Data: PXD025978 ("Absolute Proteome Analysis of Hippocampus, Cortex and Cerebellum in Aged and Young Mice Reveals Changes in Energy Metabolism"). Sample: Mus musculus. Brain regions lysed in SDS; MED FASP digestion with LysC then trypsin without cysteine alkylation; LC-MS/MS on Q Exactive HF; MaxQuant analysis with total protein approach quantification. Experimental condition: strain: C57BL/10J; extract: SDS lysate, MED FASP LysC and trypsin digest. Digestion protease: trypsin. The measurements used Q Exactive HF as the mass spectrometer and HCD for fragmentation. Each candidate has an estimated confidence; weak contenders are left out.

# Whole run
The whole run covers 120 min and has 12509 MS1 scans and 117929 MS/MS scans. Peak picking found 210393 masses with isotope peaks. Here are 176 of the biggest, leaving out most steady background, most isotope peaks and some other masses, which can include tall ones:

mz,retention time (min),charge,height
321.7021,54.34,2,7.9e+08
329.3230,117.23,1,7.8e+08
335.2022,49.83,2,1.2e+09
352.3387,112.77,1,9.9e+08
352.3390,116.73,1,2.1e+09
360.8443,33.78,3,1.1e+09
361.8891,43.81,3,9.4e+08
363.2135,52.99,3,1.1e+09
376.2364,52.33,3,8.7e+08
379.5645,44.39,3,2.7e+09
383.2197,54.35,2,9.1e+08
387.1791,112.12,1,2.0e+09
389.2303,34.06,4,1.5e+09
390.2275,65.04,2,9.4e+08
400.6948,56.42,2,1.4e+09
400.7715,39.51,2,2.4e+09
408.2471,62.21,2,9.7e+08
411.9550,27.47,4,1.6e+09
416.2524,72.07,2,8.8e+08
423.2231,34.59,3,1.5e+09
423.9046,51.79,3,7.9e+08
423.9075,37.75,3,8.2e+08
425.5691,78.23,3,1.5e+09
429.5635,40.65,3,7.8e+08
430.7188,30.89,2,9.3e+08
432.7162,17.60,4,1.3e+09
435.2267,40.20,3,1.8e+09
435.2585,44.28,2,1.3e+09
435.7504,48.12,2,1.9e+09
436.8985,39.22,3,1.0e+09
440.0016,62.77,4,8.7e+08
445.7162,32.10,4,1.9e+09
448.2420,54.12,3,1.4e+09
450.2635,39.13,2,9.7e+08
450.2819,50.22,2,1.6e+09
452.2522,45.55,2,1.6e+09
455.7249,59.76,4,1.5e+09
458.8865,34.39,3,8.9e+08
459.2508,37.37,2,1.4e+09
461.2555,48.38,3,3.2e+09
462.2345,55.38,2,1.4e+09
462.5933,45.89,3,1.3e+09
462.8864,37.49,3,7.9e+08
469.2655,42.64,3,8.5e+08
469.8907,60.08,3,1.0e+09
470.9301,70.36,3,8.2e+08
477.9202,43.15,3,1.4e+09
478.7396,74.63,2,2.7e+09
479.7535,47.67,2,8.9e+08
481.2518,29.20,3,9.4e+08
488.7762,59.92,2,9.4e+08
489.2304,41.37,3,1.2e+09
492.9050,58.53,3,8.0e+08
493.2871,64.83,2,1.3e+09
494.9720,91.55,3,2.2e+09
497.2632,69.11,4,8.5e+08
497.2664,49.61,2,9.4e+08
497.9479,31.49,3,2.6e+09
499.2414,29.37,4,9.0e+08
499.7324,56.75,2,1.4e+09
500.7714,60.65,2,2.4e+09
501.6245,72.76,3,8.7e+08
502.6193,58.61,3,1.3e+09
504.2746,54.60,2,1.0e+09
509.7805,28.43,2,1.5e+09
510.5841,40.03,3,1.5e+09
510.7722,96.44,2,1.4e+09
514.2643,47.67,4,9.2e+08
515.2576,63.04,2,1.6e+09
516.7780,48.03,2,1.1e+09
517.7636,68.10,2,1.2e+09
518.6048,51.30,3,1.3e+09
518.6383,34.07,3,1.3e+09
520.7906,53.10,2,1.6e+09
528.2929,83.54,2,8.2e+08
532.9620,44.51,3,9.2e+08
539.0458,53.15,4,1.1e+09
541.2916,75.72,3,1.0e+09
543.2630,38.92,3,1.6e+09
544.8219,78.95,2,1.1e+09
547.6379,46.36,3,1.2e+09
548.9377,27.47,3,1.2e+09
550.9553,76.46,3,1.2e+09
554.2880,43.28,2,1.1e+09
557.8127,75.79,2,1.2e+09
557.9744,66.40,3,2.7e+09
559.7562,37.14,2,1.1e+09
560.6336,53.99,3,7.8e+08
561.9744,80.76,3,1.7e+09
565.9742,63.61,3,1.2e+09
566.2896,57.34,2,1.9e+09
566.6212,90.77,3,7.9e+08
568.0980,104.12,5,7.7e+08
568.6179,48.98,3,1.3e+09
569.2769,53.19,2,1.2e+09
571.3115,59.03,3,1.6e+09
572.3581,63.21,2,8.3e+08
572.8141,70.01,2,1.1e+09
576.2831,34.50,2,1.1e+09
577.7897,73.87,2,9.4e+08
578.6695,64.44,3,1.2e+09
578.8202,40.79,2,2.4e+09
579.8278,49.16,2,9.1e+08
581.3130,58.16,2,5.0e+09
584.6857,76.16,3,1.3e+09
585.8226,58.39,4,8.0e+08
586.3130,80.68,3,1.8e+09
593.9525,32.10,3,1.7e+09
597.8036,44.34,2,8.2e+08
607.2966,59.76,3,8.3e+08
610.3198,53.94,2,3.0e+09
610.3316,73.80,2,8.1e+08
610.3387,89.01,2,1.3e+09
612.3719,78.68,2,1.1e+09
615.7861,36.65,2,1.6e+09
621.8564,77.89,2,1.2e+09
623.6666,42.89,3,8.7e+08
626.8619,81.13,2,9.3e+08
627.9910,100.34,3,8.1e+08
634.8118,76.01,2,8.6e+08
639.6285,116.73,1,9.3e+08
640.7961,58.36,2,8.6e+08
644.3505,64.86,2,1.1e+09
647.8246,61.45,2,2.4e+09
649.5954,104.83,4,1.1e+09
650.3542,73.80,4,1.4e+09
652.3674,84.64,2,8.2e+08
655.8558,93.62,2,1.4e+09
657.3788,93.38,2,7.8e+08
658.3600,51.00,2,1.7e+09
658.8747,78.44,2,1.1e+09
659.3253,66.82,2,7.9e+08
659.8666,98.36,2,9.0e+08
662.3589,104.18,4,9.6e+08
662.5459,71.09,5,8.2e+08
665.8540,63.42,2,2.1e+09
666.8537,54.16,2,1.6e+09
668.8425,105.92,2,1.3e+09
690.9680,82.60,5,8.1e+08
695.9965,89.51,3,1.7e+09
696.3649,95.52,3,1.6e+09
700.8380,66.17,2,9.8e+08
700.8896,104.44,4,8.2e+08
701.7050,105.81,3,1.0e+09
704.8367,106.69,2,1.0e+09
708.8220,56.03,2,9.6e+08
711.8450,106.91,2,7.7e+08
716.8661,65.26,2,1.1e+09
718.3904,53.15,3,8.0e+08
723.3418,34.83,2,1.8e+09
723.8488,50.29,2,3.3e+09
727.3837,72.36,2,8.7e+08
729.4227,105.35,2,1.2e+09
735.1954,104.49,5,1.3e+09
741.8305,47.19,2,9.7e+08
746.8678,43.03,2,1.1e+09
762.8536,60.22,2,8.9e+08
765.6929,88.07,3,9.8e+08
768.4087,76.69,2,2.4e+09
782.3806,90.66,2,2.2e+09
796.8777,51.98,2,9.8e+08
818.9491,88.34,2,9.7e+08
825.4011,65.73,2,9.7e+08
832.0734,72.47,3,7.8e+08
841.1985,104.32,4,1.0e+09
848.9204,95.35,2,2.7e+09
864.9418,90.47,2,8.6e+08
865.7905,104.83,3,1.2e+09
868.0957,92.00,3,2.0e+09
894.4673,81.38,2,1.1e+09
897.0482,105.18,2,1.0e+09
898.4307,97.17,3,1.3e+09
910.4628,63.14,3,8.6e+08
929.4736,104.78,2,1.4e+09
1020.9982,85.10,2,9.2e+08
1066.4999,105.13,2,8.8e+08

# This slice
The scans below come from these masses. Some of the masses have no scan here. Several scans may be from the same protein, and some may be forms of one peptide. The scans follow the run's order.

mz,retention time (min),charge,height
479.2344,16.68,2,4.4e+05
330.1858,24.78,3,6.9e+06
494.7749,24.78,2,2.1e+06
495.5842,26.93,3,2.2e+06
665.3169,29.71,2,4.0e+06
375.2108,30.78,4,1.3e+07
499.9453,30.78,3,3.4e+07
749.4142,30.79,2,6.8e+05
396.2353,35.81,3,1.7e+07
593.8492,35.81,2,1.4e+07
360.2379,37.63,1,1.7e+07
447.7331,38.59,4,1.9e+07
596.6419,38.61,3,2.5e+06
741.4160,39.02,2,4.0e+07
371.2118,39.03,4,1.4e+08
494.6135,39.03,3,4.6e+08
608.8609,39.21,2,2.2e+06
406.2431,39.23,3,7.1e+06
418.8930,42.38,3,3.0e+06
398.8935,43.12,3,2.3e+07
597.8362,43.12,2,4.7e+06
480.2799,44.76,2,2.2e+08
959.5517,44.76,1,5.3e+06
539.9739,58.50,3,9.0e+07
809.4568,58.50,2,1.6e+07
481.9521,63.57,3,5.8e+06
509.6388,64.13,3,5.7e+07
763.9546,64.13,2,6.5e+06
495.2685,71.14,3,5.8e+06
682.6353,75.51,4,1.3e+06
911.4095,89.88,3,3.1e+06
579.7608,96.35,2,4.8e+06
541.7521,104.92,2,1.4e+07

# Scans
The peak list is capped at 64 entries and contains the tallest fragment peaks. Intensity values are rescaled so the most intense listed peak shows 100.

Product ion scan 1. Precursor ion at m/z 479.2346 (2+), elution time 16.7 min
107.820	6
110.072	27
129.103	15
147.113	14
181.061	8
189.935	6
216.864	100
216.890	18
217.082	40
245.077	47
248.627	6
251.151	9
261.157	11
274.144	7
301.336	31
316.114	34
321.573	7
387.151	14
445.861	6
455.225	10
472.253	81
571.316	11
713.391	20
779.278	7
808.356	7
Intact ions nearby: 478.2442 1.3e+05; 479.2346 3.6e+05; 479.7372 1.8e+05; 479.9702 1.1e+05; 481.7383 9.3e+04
Top candidate: DEAAVPNNK - near certain
Protein: L-lactate dehydrogenase B chain (Ldhb, P16125)
Fragment assignments: y4 472.253, b2 245.077, a2 217.082, b3 316.114, y7 713.391, y1-H2O 129.103, b4 387.151, y1 147.113, y2 261.157, y5 571.316, y4-NH3 455.225

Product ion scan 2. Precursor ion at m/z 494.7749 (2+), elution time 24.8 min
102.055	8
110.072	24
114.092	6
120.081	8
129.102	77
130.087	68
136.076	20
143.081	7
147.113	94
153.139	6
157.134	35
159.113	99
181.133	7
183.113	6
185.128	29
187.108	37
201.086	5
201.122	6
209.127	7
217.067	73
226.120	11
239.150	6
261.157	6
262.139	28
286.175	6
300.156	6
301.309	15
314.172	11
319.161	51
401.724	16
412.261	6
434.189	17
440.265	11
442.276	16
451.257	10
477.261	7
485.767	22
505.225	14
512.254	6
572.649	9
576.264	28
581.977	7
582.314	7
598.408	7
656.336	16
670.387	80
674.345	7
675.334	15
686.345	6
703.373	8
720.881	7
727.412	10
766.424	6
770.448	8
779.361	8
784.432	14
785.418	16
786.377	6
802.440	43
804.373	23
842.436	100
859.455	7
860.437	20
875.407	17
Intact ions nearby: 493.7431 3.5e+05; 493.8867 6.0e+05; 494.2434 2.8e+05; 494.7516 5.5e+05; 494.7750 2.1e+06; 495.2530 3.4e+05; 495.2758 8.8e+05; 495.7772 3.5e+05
Top candidate: SVVRLDGDK - near certain
Protein: Fatty acid-binding protein, brain (Fabp7, P51880)
Fragment assignments: b8 842.436, a2 159.113, y1 147.113, b6 670.387, y1-H2O 129.102, y1-NH3 130.087, y3 319.161, y7 802.440, b2 187.108, y2 262.139, precursor-H2O^2+ 485.767, y4 434.189, b4 442.276, y7-NH3 785.418, y7^2+ 401.724, y7-H2O 784.432, y8^2+ 451.257, b7 727.412, y6 703.373, y6-NH3 686.345, b3 286.175

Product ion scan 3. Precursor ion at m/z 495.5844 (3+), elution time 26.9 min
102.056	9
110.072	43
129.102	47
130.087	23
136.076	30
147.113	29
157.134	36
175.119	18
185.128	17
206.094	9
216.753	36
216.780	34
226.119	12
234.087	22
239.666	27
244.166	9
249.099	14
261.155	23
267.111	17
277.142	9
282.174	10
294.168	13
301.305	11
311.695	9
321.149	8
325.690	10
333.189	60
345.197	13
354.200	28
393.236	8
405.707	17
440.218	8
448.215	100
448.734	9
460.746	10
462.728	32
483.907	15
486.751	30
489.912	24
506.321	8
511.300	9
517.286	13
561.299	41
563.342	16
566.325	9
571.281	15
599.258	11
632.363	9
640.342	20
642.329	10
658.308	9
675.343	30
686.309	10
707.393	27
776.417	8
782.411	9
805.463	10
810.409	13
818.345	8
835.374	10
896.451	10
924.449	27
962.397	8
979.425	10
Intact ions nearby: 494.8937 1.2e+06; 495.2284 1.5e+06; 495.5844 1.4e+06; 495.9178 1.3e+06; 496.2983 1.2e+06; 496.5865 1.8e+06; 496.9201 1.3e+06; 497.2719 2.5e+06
Top candidate: HRVIGSGCNLDSAR - near certain
Protein: L-lactate dehydrogenase B chain (Ldhb, P16125)
Fragment assignments: y4 448.215, y3 333.189, immonium H 110.072, y5 561.299, b9^2+ 462.728, y6 675.343, b7^2+ 354.200, b9 924.449, b7 707.393, precursor-NH3^3+ 489.912, y1 175.119, b8^2+ 405.707, b5 563.342, b2 294.168, b8 810.409, b7-H2O^2+ 345.197, b6^2+ 325.690, b5^2+ 282.174, y8 835.374, a9 896.451, y10 979.425, b6-H2O 632.363, a8 782.411, b2-NH3 277.142, y8-NH3 818.345, b3 393.236, y10-NH3 962.397, b4 506.321

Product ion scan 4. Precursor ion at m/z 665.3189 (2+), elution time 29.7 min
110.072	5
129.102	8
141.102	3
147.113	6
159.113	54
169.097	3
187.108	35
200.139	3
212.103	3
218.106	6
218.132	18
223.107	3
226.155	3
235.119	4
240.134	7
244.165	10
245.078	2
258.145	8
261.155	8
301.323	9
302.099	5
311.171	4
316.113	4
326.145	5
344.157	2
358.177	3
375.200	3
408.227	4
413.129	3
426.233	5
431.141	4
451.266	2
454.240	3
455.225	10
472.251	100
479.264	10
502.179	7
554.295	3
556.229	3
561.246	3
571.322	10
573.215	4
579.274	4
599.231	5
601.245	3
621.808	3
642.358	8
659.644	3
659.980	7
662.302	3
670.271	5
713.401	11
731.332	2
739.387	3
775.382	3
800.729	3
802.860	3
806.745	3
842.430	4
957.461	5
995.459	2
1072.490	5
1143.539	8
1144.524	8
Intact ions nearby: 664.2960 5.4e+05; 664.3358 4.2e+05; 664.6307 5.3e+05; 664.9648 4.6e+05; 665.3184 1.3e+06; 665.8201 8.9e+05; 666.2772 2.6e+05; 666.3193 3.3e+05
Against scan 1, the neutral mass is about 372.17 Da heavier. Recurring here: scan 1's y1, y2, y4, y5 and y7.
Top candidate: SVADDEAAVPNNK - near certain
Protein: L-lactate dehydrogenase B chain (Ldhb, P16125)
Fragment assignments: y4 472.251, a2 159.113, b2 187.108, y7 713.401, y5 571.322, y4-NH3 455.225, y11 1143.539, y6 642.358, b3 258.145, y1-H2O 129.102, y2 261.155, b3-H2O 240.134, y1 147.113, y9 957.461, y10 1072.490, int. ADD 302.099, b6-H2O 599.231, b7-H2O 670.271, int. PNN 326.145, int. ADDE 431.141, y8 842.430, int. DEA 316.113, int. VPN 311.171, y4-H2O 454.240, int. PN 212.103, y3 375.200, b2-H2O 169.097, y12^2+ 621.808, y3-NH3 358.177, y5-NH3 554.295, int. DE 245.078

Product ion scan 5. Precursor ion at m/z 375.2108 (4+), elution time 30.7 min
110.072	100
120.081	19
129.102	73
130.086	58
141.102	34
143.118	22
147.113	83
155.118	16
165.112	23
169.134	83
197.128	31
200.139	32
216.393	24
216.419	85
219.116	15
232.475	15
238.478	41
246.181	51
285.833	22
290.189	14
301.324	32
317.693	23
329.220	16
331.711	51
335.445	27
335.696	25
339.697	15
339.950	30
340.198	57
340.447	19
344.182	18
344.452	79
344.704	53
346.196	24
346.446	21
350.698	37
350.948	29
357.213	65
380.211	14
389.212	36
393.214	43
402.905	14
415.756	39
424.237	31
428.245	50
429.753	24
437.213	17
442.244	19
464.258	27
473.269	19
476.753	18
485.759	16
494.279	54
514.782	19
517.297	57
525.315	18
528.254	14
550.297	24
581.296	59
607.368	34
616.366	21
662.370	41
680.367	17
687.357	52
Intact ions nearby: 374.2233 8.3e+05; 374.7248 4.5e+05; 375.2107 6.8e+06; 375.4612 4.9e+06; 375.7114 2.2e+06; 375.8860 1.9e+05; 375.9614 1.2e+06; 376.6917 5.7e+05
Top candidate: NLSRIHPVSTM(ox)VK - near certain
Protein: L-lactate dehydrogenase B chain (Ldhb, P16125)
Fragment assignments: immonium H 110.072, y1 147.113, y1-H2O 129.102, y7-CH4SO^2+ 357.213, y5 581.296, y1-NH3 130.086, y5-CH4SO 517.297, y2 246.181, y3 393.214, y7^2+ 389.212, a2 200.139, y11^3+ 424.237, y6-CH4SO 616.366, y6 680.367, y3-CH4SO 329.220, y7-H2O^2+ 380.211

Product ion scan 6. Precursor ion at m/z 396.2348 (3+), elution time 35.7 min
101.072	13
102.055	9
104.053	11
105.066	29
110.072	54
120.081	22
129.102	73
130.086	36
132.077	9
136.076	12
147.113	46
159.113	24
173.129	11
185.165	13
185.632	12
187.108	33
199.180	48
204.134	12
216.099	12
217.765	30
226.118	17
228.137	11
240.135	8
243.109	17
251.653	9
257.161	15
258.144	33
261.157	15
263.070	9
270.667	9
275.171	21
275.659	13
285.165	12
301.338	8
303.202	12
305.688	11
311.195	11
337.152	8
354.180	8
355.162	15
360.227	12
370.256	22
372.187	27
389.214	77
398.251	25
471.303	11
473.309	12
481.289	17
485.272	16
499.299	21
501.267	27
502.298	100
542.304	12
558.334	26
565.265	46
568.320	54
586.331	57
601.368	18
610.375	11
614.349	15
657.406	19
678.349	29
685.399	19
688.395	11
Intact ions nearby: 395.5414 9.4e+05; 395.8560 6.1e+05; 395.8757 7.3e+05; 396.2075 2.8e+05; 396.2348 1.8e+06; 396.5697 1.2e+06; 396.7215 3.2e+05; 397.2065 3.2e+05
Top candidate: ARGLTSVINQK - near certain
Protein: L-lactate dehydrogenase B chain (Ldhb, P16125)
Fragment assignments: y4 502.298, y3 389.214, y1-H2O 129.102, b6 586.331, b6-H2O 568.320, y1 147.113, y1-NH3 130.086, y2-NH3 258.144, int. SV 187.108, y3-NH3 372.187, y10^2+ 558.334, b4 398.251, int. SV-CO 159.113, a4 370.256, y2 275.171, b5 499.299, a7 657.406, b7 685.399, y5 601.368, int. NQ 243.109, b5-H2O 481.289, y4-NH3 485.272, y2-H2O 257.161, immonium Q 101.072, b3 285.165, a5 471.303, y6 688.395, y4^2+ 251.653

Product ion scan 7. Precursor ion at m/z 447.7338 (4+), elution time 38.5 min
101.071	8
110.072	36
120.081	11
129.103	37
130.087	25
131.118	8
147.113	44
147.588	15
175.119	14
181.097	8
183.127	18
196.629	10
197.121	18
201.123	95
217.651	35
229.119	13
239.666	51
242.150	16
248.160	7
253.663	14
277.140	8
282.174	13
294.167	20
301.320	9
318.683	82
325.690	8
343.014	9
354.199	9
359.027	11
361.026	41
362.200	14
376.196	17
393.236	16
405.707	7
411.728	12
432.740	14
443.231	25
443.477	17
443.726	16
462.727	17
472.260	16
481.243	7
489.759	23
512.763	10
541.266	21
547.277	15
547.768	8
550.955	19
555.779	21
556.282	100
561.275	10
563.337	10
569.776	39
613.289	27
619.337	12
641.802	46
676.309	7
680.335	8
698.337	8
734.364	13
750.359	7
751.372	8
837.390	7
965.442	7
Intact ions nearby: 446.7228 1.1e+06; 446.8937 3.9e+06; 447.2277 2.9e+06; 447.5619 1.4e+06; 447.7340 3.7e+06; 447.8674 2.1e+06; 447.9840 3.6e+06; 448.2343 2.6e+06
Against scan 3, the neutral mass is about 303.17 Da heavier. The peaks in common include that scan's b3, b5, b5^2+, b6^2+, b7^2+, b8^2+, b9^2+ and y1.
Top candidate: HRVIGSGCNLDSARFR - near certain
Protein: L-lactate dehydrogenase B chain (Ldhb, P16125)
Fragment assignments: int. LD-CO 201.123, y5^2+ 318.683, y12^2+ 641.802, y10^2+ 569.776, immonium H 110.072, y11^2+ 613.289, precursor-H2O^4+ 443.231, y8^2+ 489.759, y9^2+ 541.266, b2 294.167, y15^3+ 550.955, b3^2+ 197.121, b9^2+ 462.727, y6^2+ 376.196, precursor-NH3^4+ 443.477, b3 393.236, precursor-NH3^4+ iso1 443.726, b2^2+ 147.588, y7^2+ 432.740, b4^2+ 253.663, y1 175.119, int. LD 229.119, y6-NH3 734.364, b5^2+ 282.174, y5-NH3 619.337, immonium F 120.081, b5 563.337, b7^2+ 354.199, b2-NH3 277.140, y13^2+ 698.337, b6^2+ 325.690, y8-NH3^2+ 481.243, b8^2+ 405.707

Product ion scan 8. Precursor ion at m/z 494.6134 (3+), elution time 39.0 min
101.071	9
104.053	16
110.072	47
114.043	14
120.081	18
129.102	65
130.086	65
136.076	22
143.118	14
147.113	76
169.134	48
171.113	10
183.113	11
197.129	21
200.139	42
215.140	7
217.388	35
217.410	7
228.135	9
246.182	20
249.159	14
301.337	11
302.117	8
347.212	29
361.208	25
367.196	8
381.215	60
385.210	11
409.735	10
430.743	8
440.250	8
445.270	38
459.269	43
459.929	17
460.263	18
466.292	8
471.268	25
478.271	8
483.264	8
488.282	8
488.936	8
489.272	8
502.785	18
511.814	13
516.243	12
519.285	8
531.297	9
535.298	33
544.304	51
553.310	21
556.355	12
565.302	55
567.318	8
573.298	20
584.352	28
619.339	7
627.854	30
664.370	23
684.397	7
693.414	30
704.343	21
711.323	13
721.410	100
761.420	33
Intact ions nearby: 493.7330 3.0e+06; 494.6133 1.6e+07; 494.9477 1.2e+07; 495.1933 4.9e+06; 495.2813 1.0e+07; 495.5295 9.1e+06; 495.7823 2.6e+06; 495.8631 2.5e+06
Relative to scan 5, the neutral mass is about 16.00 Da lighter. Shared peaks include scan 5's y1 and y2. Moved by the same mass, divided by the ion's charge: that scan's y5 to 565.302, y6 to 664.370, y7^2+ to 381.215.
Top candidate: NLSRIHPVSTMVK - near certain
Protein: L-lactate dehydrogenase B chain (Ldhb, P16125)
Fragment assignments: b6 721.410, y1 147.113, y1-NH3 130.086, y1-H2O 129.102, y7^2+ 381.215, y5 565.302, b10-H2O^2+ 544.304, int. PV-CO 169.134, immonium H 110.072, b8^2+ 459.269, a2 200.139, y7 761.420, y11^2+ 627.854, a6 693.414, b5 584.352, b6^2+ 361.208, b4 471.268, y6 664.370, int. PV 197.129, b10^2+ 553.310, y2 246.182, y4-H2O 460.263, b9^2+ 502.785, immonium M 104.053, a5 556.355, int. PVST 385.210, b7^2+ 409.735, b2 228.135, y4 478.271, precursor-NH3^3+ iso1 489.272, precursor-NH3^3+ 488.936, y11-NH3^2+ 619.339, y12^2+ 684.397

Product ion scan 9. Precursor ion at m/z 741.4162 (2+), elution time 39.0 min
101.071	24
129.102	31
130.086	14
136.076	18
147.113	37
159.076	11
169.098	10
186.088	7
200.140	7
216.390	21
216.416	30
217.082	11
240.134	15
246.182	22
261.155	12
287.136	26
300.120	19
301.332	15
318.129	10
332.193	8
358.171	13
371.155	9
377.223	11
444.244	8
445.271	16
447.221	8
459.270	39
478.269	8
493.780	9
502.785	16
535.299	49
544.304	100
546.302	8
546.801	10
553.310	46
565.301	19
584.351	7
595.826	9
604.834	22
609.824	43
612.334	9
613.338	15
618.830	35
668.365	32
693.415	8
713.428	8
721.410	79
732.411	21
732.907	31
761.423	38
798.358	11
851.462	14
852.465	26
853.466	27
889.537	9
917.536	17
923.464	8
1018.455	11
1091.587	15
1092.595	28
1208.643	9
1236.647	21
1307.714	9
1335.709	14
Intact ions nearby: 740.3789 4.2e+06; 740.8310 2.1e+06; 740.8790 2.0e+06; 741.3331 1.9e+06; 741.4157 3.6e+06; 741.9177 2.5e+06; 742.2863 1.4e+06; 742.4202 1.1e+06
The same neutral mass as scan 8, in a different charge state and at about the same time. Recurring here: scan 8's b8^2+, b9^2+, b10^2+, y1, y2, y4, y5 and y7.
Top candidate: NLSRIHPVSTMVK - near certain
Protein: L-lactate dehydrogenase B chain (Ldhb, P16125)
Fragment assignments: b10-H2O^2+ 544.304, b6 721.410, b10^2+ 553.310, b11-H2O^2+ 609.824, b8^2+ 459.270, y7 761.423, y1 147.113, b11^2+ 618.830, b12^2+ 668.365, precursor-NH3^2+ 732.907, y1-H2O 129.102, y2 246.182, b11 1236.647, precursor-H2O^2+ 732.411, y5 565.301, b8 917.536, b9^2+ 502.785, y1-NH3 130.086, b12 1335.709, y3 377.223, b9-H2O^2+ 493.780, a8 889.537, y4 478.269, a6 693.415, a2 200.140, b5 584.351
Likely also present: SETAPAAPAAPAPAEK (2+, m/z 739.88): b2 217.082, b3 318.129, y4 444.244, y6 612.334, y9 851.462

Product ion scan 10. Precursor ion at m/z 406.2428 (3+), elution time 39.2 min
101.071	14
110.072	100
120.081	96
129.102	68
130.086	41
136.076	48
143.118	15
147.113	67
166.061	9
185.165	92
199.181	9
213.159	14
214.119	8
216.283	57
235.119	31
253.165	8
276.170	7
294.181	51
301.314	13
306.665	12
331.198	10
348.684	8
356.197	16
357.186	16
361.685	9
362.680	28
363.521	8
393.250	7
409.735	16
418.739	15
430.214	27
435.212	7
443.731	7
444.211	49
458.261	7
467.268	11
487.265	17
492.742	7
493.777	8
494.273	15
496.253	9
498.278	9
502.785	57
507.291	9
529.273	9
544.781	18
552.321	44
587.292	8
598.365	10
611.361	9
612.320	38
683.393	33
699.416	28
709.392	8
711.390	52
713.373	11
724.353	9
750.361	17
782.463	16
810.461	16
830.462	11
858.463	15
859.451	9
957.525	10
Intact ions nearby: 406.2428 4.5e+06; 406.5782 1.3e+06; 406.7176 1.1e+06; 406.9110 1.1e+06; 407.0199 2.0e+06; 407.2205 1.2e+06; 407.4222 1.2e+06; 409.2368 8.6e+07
Top candidate: LVQRNVNVFK - near certain
Protein: L-lactate dehydrogenase B chain (Ldhb, P16125)
Fragment assignments: immonium F 120.081, a2 185.165, y1-H2O 129.102, y1 147.113, y8^2+ 502.785, y2 294.181, y9^2+ 552.321, y1-NH3 130.086, y8-NH3^2+ 494.273, immonium Q 101.071, b2 213.159, b5 611.361, int. VQRN 498.278, y4 507.291, y2-H2O 276.170, y3 393.250

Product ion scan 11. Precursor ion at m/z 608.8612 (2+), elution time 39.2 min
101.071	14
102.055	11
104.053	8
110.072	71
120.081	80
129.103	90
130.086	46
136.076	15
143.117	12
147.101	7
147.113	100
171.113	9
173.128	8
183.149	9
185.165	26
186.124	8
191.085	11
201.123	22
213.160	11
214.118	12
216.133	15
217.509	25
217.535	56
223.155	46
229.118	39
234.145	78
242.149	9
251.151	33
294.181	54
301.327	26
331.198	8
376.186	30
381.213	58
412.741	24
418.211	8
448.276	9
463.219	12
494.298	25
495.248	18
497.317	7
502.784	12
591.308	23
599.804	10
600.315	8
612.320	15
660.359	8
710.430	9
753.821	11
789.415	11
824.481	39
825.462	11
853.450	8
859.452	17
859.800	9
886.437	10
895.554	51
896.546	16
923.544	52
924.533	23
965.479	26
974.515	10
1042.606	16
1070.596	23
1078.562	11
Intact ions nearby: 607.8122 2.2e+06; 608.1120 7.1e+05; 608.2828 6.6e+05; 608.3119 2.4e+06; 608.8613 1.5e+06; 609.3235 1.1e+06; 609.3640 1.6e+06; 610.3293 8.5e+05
Same neutral mass as scan 10, at another charge and at about the same time. Shared peaks include that scan's b2, y1, y2 and y8^2+.
Top candidate: LVQRNVNVFK - near certain
Protein: L-lactate dehydrogenase B chain (Ldhb, P16125)
Fragment assignments: y1 147.113, y1-H2O 129.103, immonium F 120.081, y2 294.181, b8 923.544, y1-NH3 130.086, b7 824.481, a2 185.165, b7^2+ 412.741, immonium Q 101.071, y8^2+ 502.784, b2 213.160, b6 710.430, b4 497.317

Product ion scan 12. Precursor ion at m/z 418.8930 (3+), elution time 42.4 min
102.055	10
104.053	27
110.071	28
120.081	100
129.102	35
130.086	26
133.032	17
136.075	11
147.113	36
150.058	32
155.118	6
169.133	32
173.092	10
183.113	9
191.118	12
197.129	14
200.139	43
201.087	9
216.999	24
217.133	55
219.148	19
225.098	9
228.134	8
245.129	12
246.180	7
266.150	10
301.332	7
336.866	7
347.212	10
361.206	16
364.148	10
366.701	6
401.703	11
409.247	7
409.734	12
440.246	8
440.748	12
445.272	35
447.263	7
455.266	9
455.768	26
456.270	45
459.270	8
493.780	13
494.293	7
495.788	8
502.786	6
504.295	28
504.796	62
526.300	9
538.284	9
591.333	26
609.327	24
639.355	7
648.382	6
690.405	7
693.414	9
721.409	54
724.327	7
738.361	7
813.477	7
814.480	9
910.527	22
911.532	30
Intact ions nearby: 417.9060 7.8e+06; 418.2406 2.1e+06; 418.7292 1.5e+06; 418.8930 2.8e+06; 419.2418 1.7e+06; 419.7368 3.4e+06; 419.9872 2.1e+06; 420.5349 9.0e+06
Compared with scan 9, the neutral mass is about 227.16 Da lighter. Shared peaks include scan 9's b6, b8^2+ and b9^2+. Shifted by that mass: that scan's y3 to 150.058 (y1 here).
Top candidate: NLSRIHPVSTM - near certain
Protein: L-lactate dehydrogenase B chain (Ldhb, P16125)
Fragment assignments: b6 721.409, a2 200.139, y1 150.058, immonium H 110.071, immonium M 104.053, b6^2+ 361.206, b9-H2O^2+ 493.780, b7^2+ 409.734, a6 693.414, b8^2+ 459.270, b2 228.134, b9^2+ 502.786

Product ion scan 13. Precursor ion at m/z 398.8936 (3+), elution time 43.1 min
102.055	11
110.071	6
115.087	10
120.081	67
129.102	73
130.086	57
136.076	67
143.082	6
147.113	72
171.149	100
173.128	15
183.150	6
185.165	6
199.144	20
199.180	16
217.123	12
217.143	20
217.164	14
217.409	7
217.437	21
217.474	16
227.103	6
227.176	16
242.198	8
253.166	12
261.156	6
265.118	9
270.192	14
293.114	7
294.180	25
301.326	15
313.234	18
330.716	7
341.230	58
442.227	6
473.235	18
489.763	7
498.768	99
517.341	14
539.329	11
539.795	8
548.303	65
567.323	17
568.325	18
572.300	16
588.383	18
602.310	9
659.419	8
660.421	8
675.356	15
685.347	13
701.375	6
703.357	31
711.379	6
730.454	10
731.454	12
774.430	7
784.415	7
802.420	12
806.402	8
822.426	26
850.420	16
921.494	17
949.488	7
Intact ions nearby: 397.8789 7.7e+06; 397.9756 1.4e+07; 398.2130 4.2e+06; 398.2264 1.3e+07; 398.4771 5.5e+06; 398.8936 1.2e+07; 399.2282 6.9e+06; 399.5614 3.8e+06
Top candidate: VVIRTQCTFK - near certain
Protein: Fatty acid-binding protein, brain (Fabp7, P51880)
Fragment assignments: a2 171.149, y8^2+ 498.768, y1-H2O 129.102, y1 147.113, immonium F 120.081, y9^2+ 548.303, y1-NH3 130.086, y2 294.180, b2 199.144, y9-NH3^2+ 539.795, y8-H2O^2+ 489.763, y7^2+ 442.227
Likely also present: RLAPEYEAAATRLK (4+, m/z 397.98): b2 270.192, b3 341.230, b5 567.323, y5 588.383, y6 659.419, y7 730.454

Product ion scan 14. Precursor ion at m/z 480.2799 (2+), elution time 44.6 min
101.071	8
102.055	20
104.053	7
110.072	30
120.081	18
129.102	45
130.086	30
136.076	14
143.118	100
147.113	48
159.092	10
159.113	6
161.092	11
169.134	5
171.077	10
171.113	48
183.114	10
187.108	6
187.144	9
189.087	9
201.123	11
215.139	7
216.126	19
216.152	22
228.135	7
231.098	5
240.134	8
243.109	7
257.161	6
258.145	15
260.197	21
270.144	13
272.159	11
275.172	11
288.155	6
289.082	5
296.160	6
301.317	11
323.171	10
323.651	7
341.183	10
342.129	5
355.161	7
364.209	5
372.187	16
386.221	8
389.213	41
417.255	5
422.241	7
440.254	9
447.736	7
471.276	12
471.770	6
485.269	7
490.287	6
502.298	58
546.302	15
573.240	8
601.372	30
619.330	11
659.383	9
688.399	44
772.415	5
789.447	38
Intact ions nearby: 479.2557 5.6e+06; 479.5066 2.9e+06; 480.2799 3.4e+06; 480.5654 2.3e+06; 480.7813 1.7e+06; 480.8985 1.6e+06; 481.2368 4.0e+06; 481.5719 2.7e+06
Against scan 6, this peptide measures about 227.14 Da lighter. Shared peaks include scan 6's y1, y2, y3, y4, y5 and y6. Moved by the same mass: that scan's b4 to 171.113 (b2 here), b5 to 272.159 (b3 here).
Top candidate: GLTSVINQK - near certain
Protein: L-lactate dehydrogenase B chain (Ldhb, P16125)
Fragment assignments: a2 143.118, y4 502.298, b2 171.113, y1 147.113, y1-H2O 129.102, y6 688.399, y3 389.213, y7 789.447, y1-NH3 130.086, y5 601.372, y3-NH3 372.187, y2-NH3 258.145, int. TSV-H2O 270.144, precursor-H2O^2+ 471.276, y2 275.172, b3 272.159, int. TS-CO 161.092, b4-H2O 341.183, int. TS-H2O 171.077, int. TS 189.087, int. LT-CO 187.144, b5-H2O 440.254, y7-H2O^2+ 386.221, immonium Q 101.071, int. NQ 243.109, int. IN 228.135, y4-NH3 485.269, int. LT 215.139, y2-H2O 257.161, precursor-NH3^2+ 471.770, int. SV 187.108, int. SV-CO 159.113, int. TSV 288.155, y7-NH3 772.415

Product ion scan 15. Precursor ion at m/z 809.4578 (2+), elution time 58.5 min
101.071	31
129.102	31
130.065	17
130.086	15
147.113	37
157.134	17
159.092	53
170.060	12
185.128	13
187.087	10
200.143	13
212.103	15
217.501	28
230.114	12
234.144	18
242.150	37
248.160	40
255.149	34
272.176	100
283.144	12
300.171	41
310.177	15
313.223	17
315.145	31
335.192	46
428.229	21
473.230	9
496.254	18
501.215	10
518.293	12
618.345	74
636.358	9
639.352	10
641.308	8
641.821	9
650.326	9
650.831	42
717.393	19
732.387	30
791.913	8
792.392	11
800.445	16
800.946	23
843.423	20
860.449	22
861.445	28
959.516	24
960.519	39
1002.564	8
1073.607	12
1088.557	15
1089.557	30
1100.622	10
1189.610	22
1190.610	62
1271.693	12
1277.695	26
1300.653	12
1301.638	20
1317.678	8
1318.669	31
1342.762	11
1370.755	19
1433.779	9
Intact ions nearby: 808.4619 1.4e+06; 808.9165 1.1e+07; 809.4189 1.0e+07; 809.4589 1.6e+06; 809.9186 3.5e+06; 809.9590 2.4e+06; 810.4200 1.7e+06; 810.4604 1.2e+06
Top candidate: ALGVGFATRQVGNVTK - near certain
Protein: Fatty acid-binding protein, brain (Fabp7, P51880)
Fragment assignments: y2 248.160, y1 147.113, b3 242.150, immonium Q 101.071, y1-H2O 129.102, y12 1277.695, precursor-NH3^2+ 800.946, b14 1370.755, b8 717.393, a2 157.134, precursor-H2O^2+ 800.445, y1-NH3 130.086, b2 185.128, b13 1271.693, y5 518.293, y10 1073.607, a14 1342.762, y12^2+ 639.352, b11 1100.622, y14 1433.779, y9 1002.564

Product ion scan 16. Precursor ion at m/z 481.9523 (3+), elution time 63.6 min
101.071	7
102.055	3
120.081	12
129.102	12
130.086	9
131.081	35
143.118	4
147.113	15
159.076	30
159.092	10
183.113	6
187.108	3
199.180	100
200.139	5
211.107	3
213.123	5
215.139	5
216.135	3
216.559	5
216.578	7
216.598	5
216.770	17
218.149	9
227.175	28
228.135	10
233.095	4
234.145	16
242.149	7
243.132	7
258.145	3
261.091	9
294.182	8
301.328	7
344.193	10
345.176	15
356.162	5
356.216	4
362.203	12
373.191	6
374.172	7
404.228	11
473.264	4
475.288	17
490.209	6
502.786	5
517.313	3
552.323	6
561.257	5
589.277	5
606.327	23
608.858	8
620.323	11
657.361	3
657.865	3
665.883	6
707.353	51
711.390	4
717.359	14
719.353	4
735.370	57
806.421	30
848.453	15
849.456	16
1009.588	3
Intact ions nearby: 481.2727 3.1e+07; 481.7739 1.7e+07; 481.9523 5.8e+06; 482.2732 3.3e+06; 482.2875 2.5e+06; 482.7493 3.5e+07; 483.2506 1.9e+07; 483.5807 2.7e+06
Compared with scan 11, the neutral mass is about 227.13 Da heavier. The peaks in common include that scan's y1, y2 and y8^2+.
Top candidate: LNLVQRNVNVFK - very likely
Protein: L-lactate dehydrogenase B chain (Ldhb, P16125)
Fragment assignments: y1 147.113, y1-H2O 129.102, immonium F 120.081, b2 228.135, y1-NH3 130.086, y10^2+ 608.858, y2 294.182, immonium Q 101.071, y9^2+ 552.323, y11^2+ 665.883, y8^2+ 502.786, a2 200.139, b2-NH3 211.107
Likely also present: SAVSCLWAK (2+, m/z 482.75): b2 159.076, y2 218.149, b3 258.145, b4 345.176, y3 404.228, y4 517.313, y5 620.323, y6 707.353, y7 806.421

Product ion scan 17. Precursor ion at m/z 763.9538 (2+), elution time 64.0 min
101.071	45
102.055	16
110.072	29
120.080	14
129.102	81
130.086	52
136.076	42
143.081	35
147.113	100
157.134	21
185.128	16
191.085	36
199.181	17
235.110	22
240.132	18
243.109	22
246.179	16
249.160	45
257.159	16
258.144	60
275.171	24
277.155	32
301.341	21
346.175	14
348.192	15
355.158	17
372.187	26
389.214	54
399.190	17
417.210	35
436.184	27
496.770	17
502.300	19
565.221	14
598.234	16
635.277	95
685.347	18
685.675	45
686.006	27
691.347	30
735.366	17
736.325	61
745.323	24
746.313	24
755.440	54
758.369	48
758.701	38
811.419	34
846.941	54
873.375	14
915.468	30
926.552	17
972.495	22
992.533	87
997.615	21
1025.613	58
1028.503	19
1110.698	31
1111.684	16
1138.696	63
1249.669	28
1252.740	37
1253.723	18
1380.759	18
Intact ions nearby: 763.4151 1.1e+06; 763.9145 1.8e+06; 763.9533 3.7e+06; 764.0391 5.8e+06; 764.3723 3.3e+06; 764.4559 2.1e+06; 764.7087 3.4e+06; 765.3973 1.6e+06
Against scan 6, the neutral mass is about 340.21 Da heavier. The peaks in common include scan 6's y1, y2, y3 and y4. Shifted by that mass: that scan's b6 to 926.552 (b9 here), b7 to 1025.613 (b10 here).
Top candidate: ILNARGLTSVINQK - very likely
Protein: L-lactate dehydrogenase B chain (Ldhb, P16125)
Fragment assignments: y1 147.113, y1-H2O 129.102, b11 1138.696, y2-NH3 258.144, b10 1025.613, y3 389.214, precursor-NH3^2+ 755.440, y1-NH3 130.086, immonium Q 101.071, b12 1252.740, a11 1110.698, y3-NH3 372.187, y2 275.171, a10 997.615, y4 502.300, b9 926.552, a2 199.181, y2-H2O 257.159

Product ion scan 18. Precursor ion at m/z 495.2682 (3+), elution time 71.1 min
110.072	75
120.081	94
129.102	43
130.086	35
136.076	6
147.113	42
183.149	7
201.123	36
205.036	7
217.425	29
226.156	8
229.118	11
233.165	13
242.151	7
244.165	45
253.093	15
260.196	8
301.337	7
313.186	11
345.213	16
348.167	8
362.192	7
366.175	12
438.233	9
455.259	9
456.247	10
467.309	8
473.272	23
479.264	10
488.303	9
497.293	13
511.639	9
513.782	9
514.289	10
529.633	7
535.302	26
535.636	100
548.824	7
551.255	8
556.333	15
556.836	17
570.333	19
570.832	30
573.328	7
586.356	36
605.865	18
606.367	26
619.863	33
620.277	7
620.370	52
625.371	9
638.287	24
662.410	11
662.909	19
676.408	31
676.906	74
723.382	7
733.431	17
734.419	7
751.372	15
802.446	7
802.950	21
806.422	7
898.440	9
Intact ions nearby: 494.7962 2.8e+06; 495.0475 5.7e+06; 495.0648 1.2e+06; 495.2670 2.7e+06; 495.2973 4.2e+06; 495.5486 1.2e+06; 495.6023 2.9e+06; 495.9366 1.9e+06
Top candidate: DLQHGSLFLQTPK - near certain
Protein: L-lactate dehydrogenase B chain (Ldhb, P16125)
Fragment assignments: immonium F 120.081, immonium H 110.072, y2 244.165, y1-H2O 129.102, y1 147.113, a2 201.123, y5 586.356, y1-NH3 130.086, b6 638.287, y4 473.272, y3 345.213, b7 751.372, b2 229.118, y4-NH3 456.247, y4-H2O 455.259, b8 898.440, b5 551.255, y2-H2O 226.156, b6-H2O 620.277, a7 723.382

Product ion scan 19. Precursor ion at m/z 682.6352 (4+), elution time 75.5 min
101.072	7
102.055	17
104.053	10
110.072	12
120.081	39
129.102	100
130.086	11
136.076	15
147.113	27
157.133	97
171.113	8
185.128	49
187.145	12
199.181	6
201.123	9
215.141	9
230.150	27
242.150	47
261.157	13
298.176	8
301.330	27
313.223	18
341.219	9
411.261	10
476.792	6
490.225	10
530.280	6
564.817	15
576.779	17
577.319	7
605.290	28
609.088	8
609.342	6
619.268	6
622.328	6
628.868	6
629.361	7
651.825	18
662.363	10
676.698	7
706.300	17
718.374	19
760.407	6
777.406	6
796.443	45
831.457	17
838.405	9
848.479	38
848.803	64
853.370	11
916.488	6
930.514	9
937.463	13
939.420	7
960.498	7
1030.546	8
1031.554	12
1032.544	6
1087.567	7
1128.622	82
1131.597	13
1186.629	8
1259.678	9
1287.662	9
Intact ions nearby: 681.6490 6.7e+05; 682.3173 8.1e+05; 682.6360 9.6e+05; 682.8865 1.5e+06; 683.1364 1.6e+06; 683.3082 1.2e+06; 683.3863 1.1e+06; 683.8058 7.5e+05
Relative to scan 15, the neutral mass is about 1109.61 Da heavier. The peaks in common include scan 15's b2, b3 and y1.
Top candidate: ALGVGFATRQVGNVTKPTVIISQEGGK - very likely
Protein: Fatty acid-binding protein, brain (Fabp7, P51880)
Fragment assignments: y1-H2O 129.102, a2 157.133, y11 1128.622, b2 185.128, b3 242.150, y23^3+ 796.443, immonium F 120.081, y25^3+ 848.479, y6 605.290, y1 147.113, int. TK 230.150, y7 718.374, a4 313.223, y8 831.457, immonium E 102.055, y11^2+ 564.817, y3 261.157, y1-NH3 130.086, int. PTVI 411.261, int. VT 201.123, y9 930.514, b4 341.219, int. PTV 298.176, int. LG 171.113, immonium Q 101.072, y12^2+ 628.868

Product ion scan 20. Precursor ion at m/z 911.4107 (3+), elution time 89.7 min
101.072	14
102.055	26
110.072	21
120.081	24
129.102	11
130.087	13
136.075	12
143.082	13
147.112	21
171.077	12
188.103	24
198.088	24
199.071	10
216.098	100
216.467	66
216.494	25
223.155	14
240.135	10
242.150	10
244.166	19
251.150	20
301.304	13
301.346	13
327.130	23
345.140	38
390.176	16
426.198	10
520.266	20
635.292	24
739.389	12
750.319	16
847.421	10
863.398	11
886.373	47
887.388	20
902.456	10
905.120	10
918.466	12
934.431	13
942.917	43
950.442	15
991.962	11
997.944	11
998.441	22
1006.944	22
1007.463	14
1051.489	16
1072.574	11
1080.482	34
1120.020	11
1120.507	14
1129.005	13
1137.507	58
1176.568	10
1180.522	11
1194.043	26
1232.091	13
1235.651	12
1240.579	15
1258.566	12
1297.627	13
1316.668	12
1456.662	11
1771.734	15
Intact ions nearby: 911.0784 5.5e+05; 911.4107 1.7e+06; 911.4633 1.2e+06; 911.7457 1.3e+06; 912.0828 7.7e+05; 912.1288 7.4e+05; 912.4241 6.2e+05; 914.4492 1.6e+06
Top candidate: NTEINFQLGEEFEETSIDDRNCK with an M+1 precursor - near certain
Protein: Fatty acid-binding protein, brain (Fabp7, P51880)
Fragment assignments: b2 216.098, y19^2+ 1137.507, y15^2+ 886.373, y16^2+ 942.917, b3 345.140, y18^2+ 1080.482, y20^2+ 1194.043, immonium E 102.055, a2 188.103, immonium F 120.081, b2-H2O 198.088, y5 635.292, b3-H2O 327.130, y17-NH3^2+ 998.441, y17^2+ 1006.944, y1 147.112, y4 520.266, int. NFQ 390.176, y6 750.319, y9 1051.489, y15 1771.734, y8 950.442, immonium Q 101.072, y1-NH3 130.087, y21^2+ 1258.566, y1-H2O 129.102, y10 1180.522, y7 863.398, y17-H2O^2+ 997.944, b2-NH3 199.071, int. QL 242.150

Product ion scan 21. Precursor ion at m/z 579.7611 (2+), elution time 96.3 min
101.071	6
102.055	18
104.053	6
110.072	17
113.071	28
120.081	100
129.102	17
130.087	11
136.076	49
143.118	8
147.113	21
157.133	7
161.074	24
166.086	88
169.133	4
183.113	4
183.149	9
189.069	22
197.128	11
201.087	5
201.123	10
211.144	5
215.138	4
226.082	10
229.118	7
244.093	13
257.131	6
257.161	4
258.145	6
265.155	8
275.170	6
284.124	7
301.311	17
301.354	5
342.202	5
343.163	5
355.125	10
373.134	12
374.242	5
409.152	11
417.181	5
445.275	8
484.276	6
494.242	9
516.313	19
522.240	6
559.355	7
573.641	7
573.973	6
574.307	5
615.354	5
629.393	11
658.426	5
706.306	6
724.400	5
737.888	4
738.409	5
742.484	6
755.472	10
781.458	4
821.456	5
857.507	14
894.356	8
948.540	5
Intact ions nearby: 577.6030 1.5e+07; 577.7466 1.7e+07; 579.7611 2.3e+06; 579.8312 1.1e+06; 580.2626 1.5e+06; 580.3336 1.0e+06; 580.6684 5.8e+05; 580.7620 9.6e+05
Top candidate: GMYGIENEVF - near certain
Protein: L-lactate dehydrogenase B chain (Ldhb, P16125)
Fragment assignments: immonium F 120.081, y1 166.086, immonium Y 136.076, a2 161.074, b2 189.069, immonium E 102.055, int. EN 244.093, int. ENE 373.134, b4 409.152, int. EN-H2O 226.082, int. ENE-H2O 355.125, int. EV-CO 201.123, a5 494.242, y2 265.155, b8 894.356, int. EV 229.118, b5 522.240, immonium M 104.053, int. NEV 343.163

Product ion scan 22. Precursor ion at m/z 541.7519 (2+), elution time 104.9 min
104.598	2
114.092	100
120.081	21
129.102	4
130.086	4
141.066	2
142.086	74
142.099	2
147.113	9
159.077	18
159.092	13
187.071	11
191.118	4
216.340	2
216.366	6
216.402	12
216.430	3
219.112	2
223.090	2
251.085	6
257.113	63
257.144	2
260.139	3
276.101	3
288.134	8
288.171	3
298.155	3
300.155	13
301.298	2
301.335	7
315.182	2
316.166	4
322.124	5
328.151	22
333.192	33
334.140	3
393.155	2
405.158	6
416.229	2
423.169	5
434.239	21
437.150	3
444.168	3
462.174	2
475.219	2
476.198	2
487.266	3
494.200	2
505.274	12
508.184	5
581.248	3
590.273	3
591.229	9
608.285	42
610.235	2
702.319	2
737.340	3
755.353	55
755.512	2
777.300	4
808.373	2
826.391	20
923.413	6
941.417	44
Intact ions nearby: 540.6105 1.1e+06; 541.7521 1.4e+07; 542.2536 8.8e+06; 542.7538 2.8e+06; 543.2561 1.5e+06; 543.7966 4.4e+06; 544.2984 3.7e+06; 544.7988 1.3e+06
Top candidate: (ac)-VDAFCATWK - near certain
Protein: Fatty acid-binding protein, brain (Fabp7, P51880)
Fragment assignments: a1 114.092, b1 142.086, b2 257.113, y6 755.353, y8 941.417, y5 608.285, y2 333.192, b3 328.151, y3 434.239, immonium F 120.081, y7 826.391, int. DA-CO 159.077, immonium W 159.092, a3 300.155, y4 505.274, int. DA 187.071, y1 147.113, int. TW 288.134, y8-H2O 923.413, int. FC 251.085, int. FCAT 423.169, int. AFC 322.124, y1-H2O 129.102, y1-NH3 130.086, y2-NH3 316.166, int. AF-CO 191.118, int. DAFC 437.150, y4-H2O 487.266, int. DAF 334.140, y6-H2O 737.340, int. TW-CO 260.139, y5-H2O 590.273, int. CAT 276.101, y2-H2O 315.182, int. AF 219.112, b4 475.219, int. FC-CO 223.090, y7-H2O 808.373, y3-H2O 416.229

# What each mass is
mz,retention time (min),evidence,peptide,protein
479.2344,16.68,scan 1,DEAAVPNNK,Ldhb
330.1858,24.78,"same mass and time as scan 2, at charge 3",SVVRLDGDK,Fabp7
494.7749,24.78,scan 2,SVVRLDGDK,Fabp7
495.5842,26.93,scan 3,HRVIGSGCNLDSAR,Ldhb
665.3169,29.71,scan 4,SVADDEAAVPNNK,Ldhb
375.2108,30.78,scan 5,NLSRIHPVSTM(ox)VK,Ldhb
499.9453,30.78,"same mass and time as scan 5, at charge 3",NLSRIHPVSTM(ox)VK,Ldhb
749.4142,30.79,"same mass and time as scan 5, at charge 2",NLSRIHPVSTM(ox)VK,Ldhb
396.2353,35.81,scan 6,ARGLTSVINQK,Ldhb
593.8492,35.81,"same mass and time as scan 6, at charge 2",ARGLTSVINQK,Ldhb
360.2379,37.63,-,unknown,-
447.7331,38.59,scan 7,HRVIGSGCNLDSARFR,Ldhb
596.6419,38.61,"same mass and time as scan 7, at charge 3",HRVIGSGCNLDSARFR,Ldhb
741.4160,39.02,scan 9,NLSRIHPVSTMVK,Ldhb
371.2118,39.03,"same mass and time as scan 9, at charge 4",NLSRIHPVSTMVK,Ldhb
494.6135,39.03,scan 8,NLSRIHPVSTMVK,Ldhb
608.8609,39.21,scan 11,LVQRNVNVFK,Ldhb
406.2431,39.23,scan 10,LVQRNVNVFK,Ldhb
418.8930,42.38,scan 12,NLSRIHPVSTM,Ldhb
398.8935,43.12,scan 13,VVIRTQCTFK,Fabp7
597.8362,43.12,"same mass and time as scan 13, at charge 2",VVIRTQCTFK,Fabp7
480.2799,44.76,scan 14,GLTSVINQK,Ldhb
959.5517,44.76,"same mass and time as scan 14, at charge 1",GLTSVINQK,Ldhb
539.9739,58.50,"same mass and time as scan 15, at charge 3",ALGVGFATRQVGNVTK,Fabp7
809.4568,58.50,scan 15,ALGVGFATRQVGNVTK,Fabp7
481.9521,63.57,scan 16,LNLVQRNVNVFK,Ldhb
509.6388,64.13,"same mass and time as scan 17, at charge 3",ILNARGLTSVINQK,Ldhb
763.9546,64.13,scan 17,ILNARGLTSVINQK,Ldhb
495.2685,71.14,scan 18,DLQHGSLFLQTPK,Ldhb
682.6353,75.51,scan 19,ALGVGFATRQVGNVTKPTVIISQEGGK,Fabp7
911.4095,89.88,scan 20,NTEINFQLGEEFEETSIDDRNCK with an M+1 precursor,Fabp7
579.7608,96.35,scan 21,GMYGIENEVF,Ldhb
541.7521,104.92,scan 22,(ac)-VDAFCATWK,Fabp7

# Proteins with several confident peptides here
- Scans 1, 3, 4, 5, 6, 7, 8, 9, 10, 11, 12, 14, 16, 17, 18 and 21: 13 peptides of L-lactate dehydrogenase B chain (Ldhb, P16125). These scans cover residues 11-23, 65-77, 108-119, 157-172, 267-289 and 295-308 of its 334 residues.
- Scans 2, 13, 15, 19, 20 and 22: 6 peptides of Fatty acid-binding protein, brain (Fabp7, P51880). These scans cover residues 2-10 and 23-91 of its 132 residues.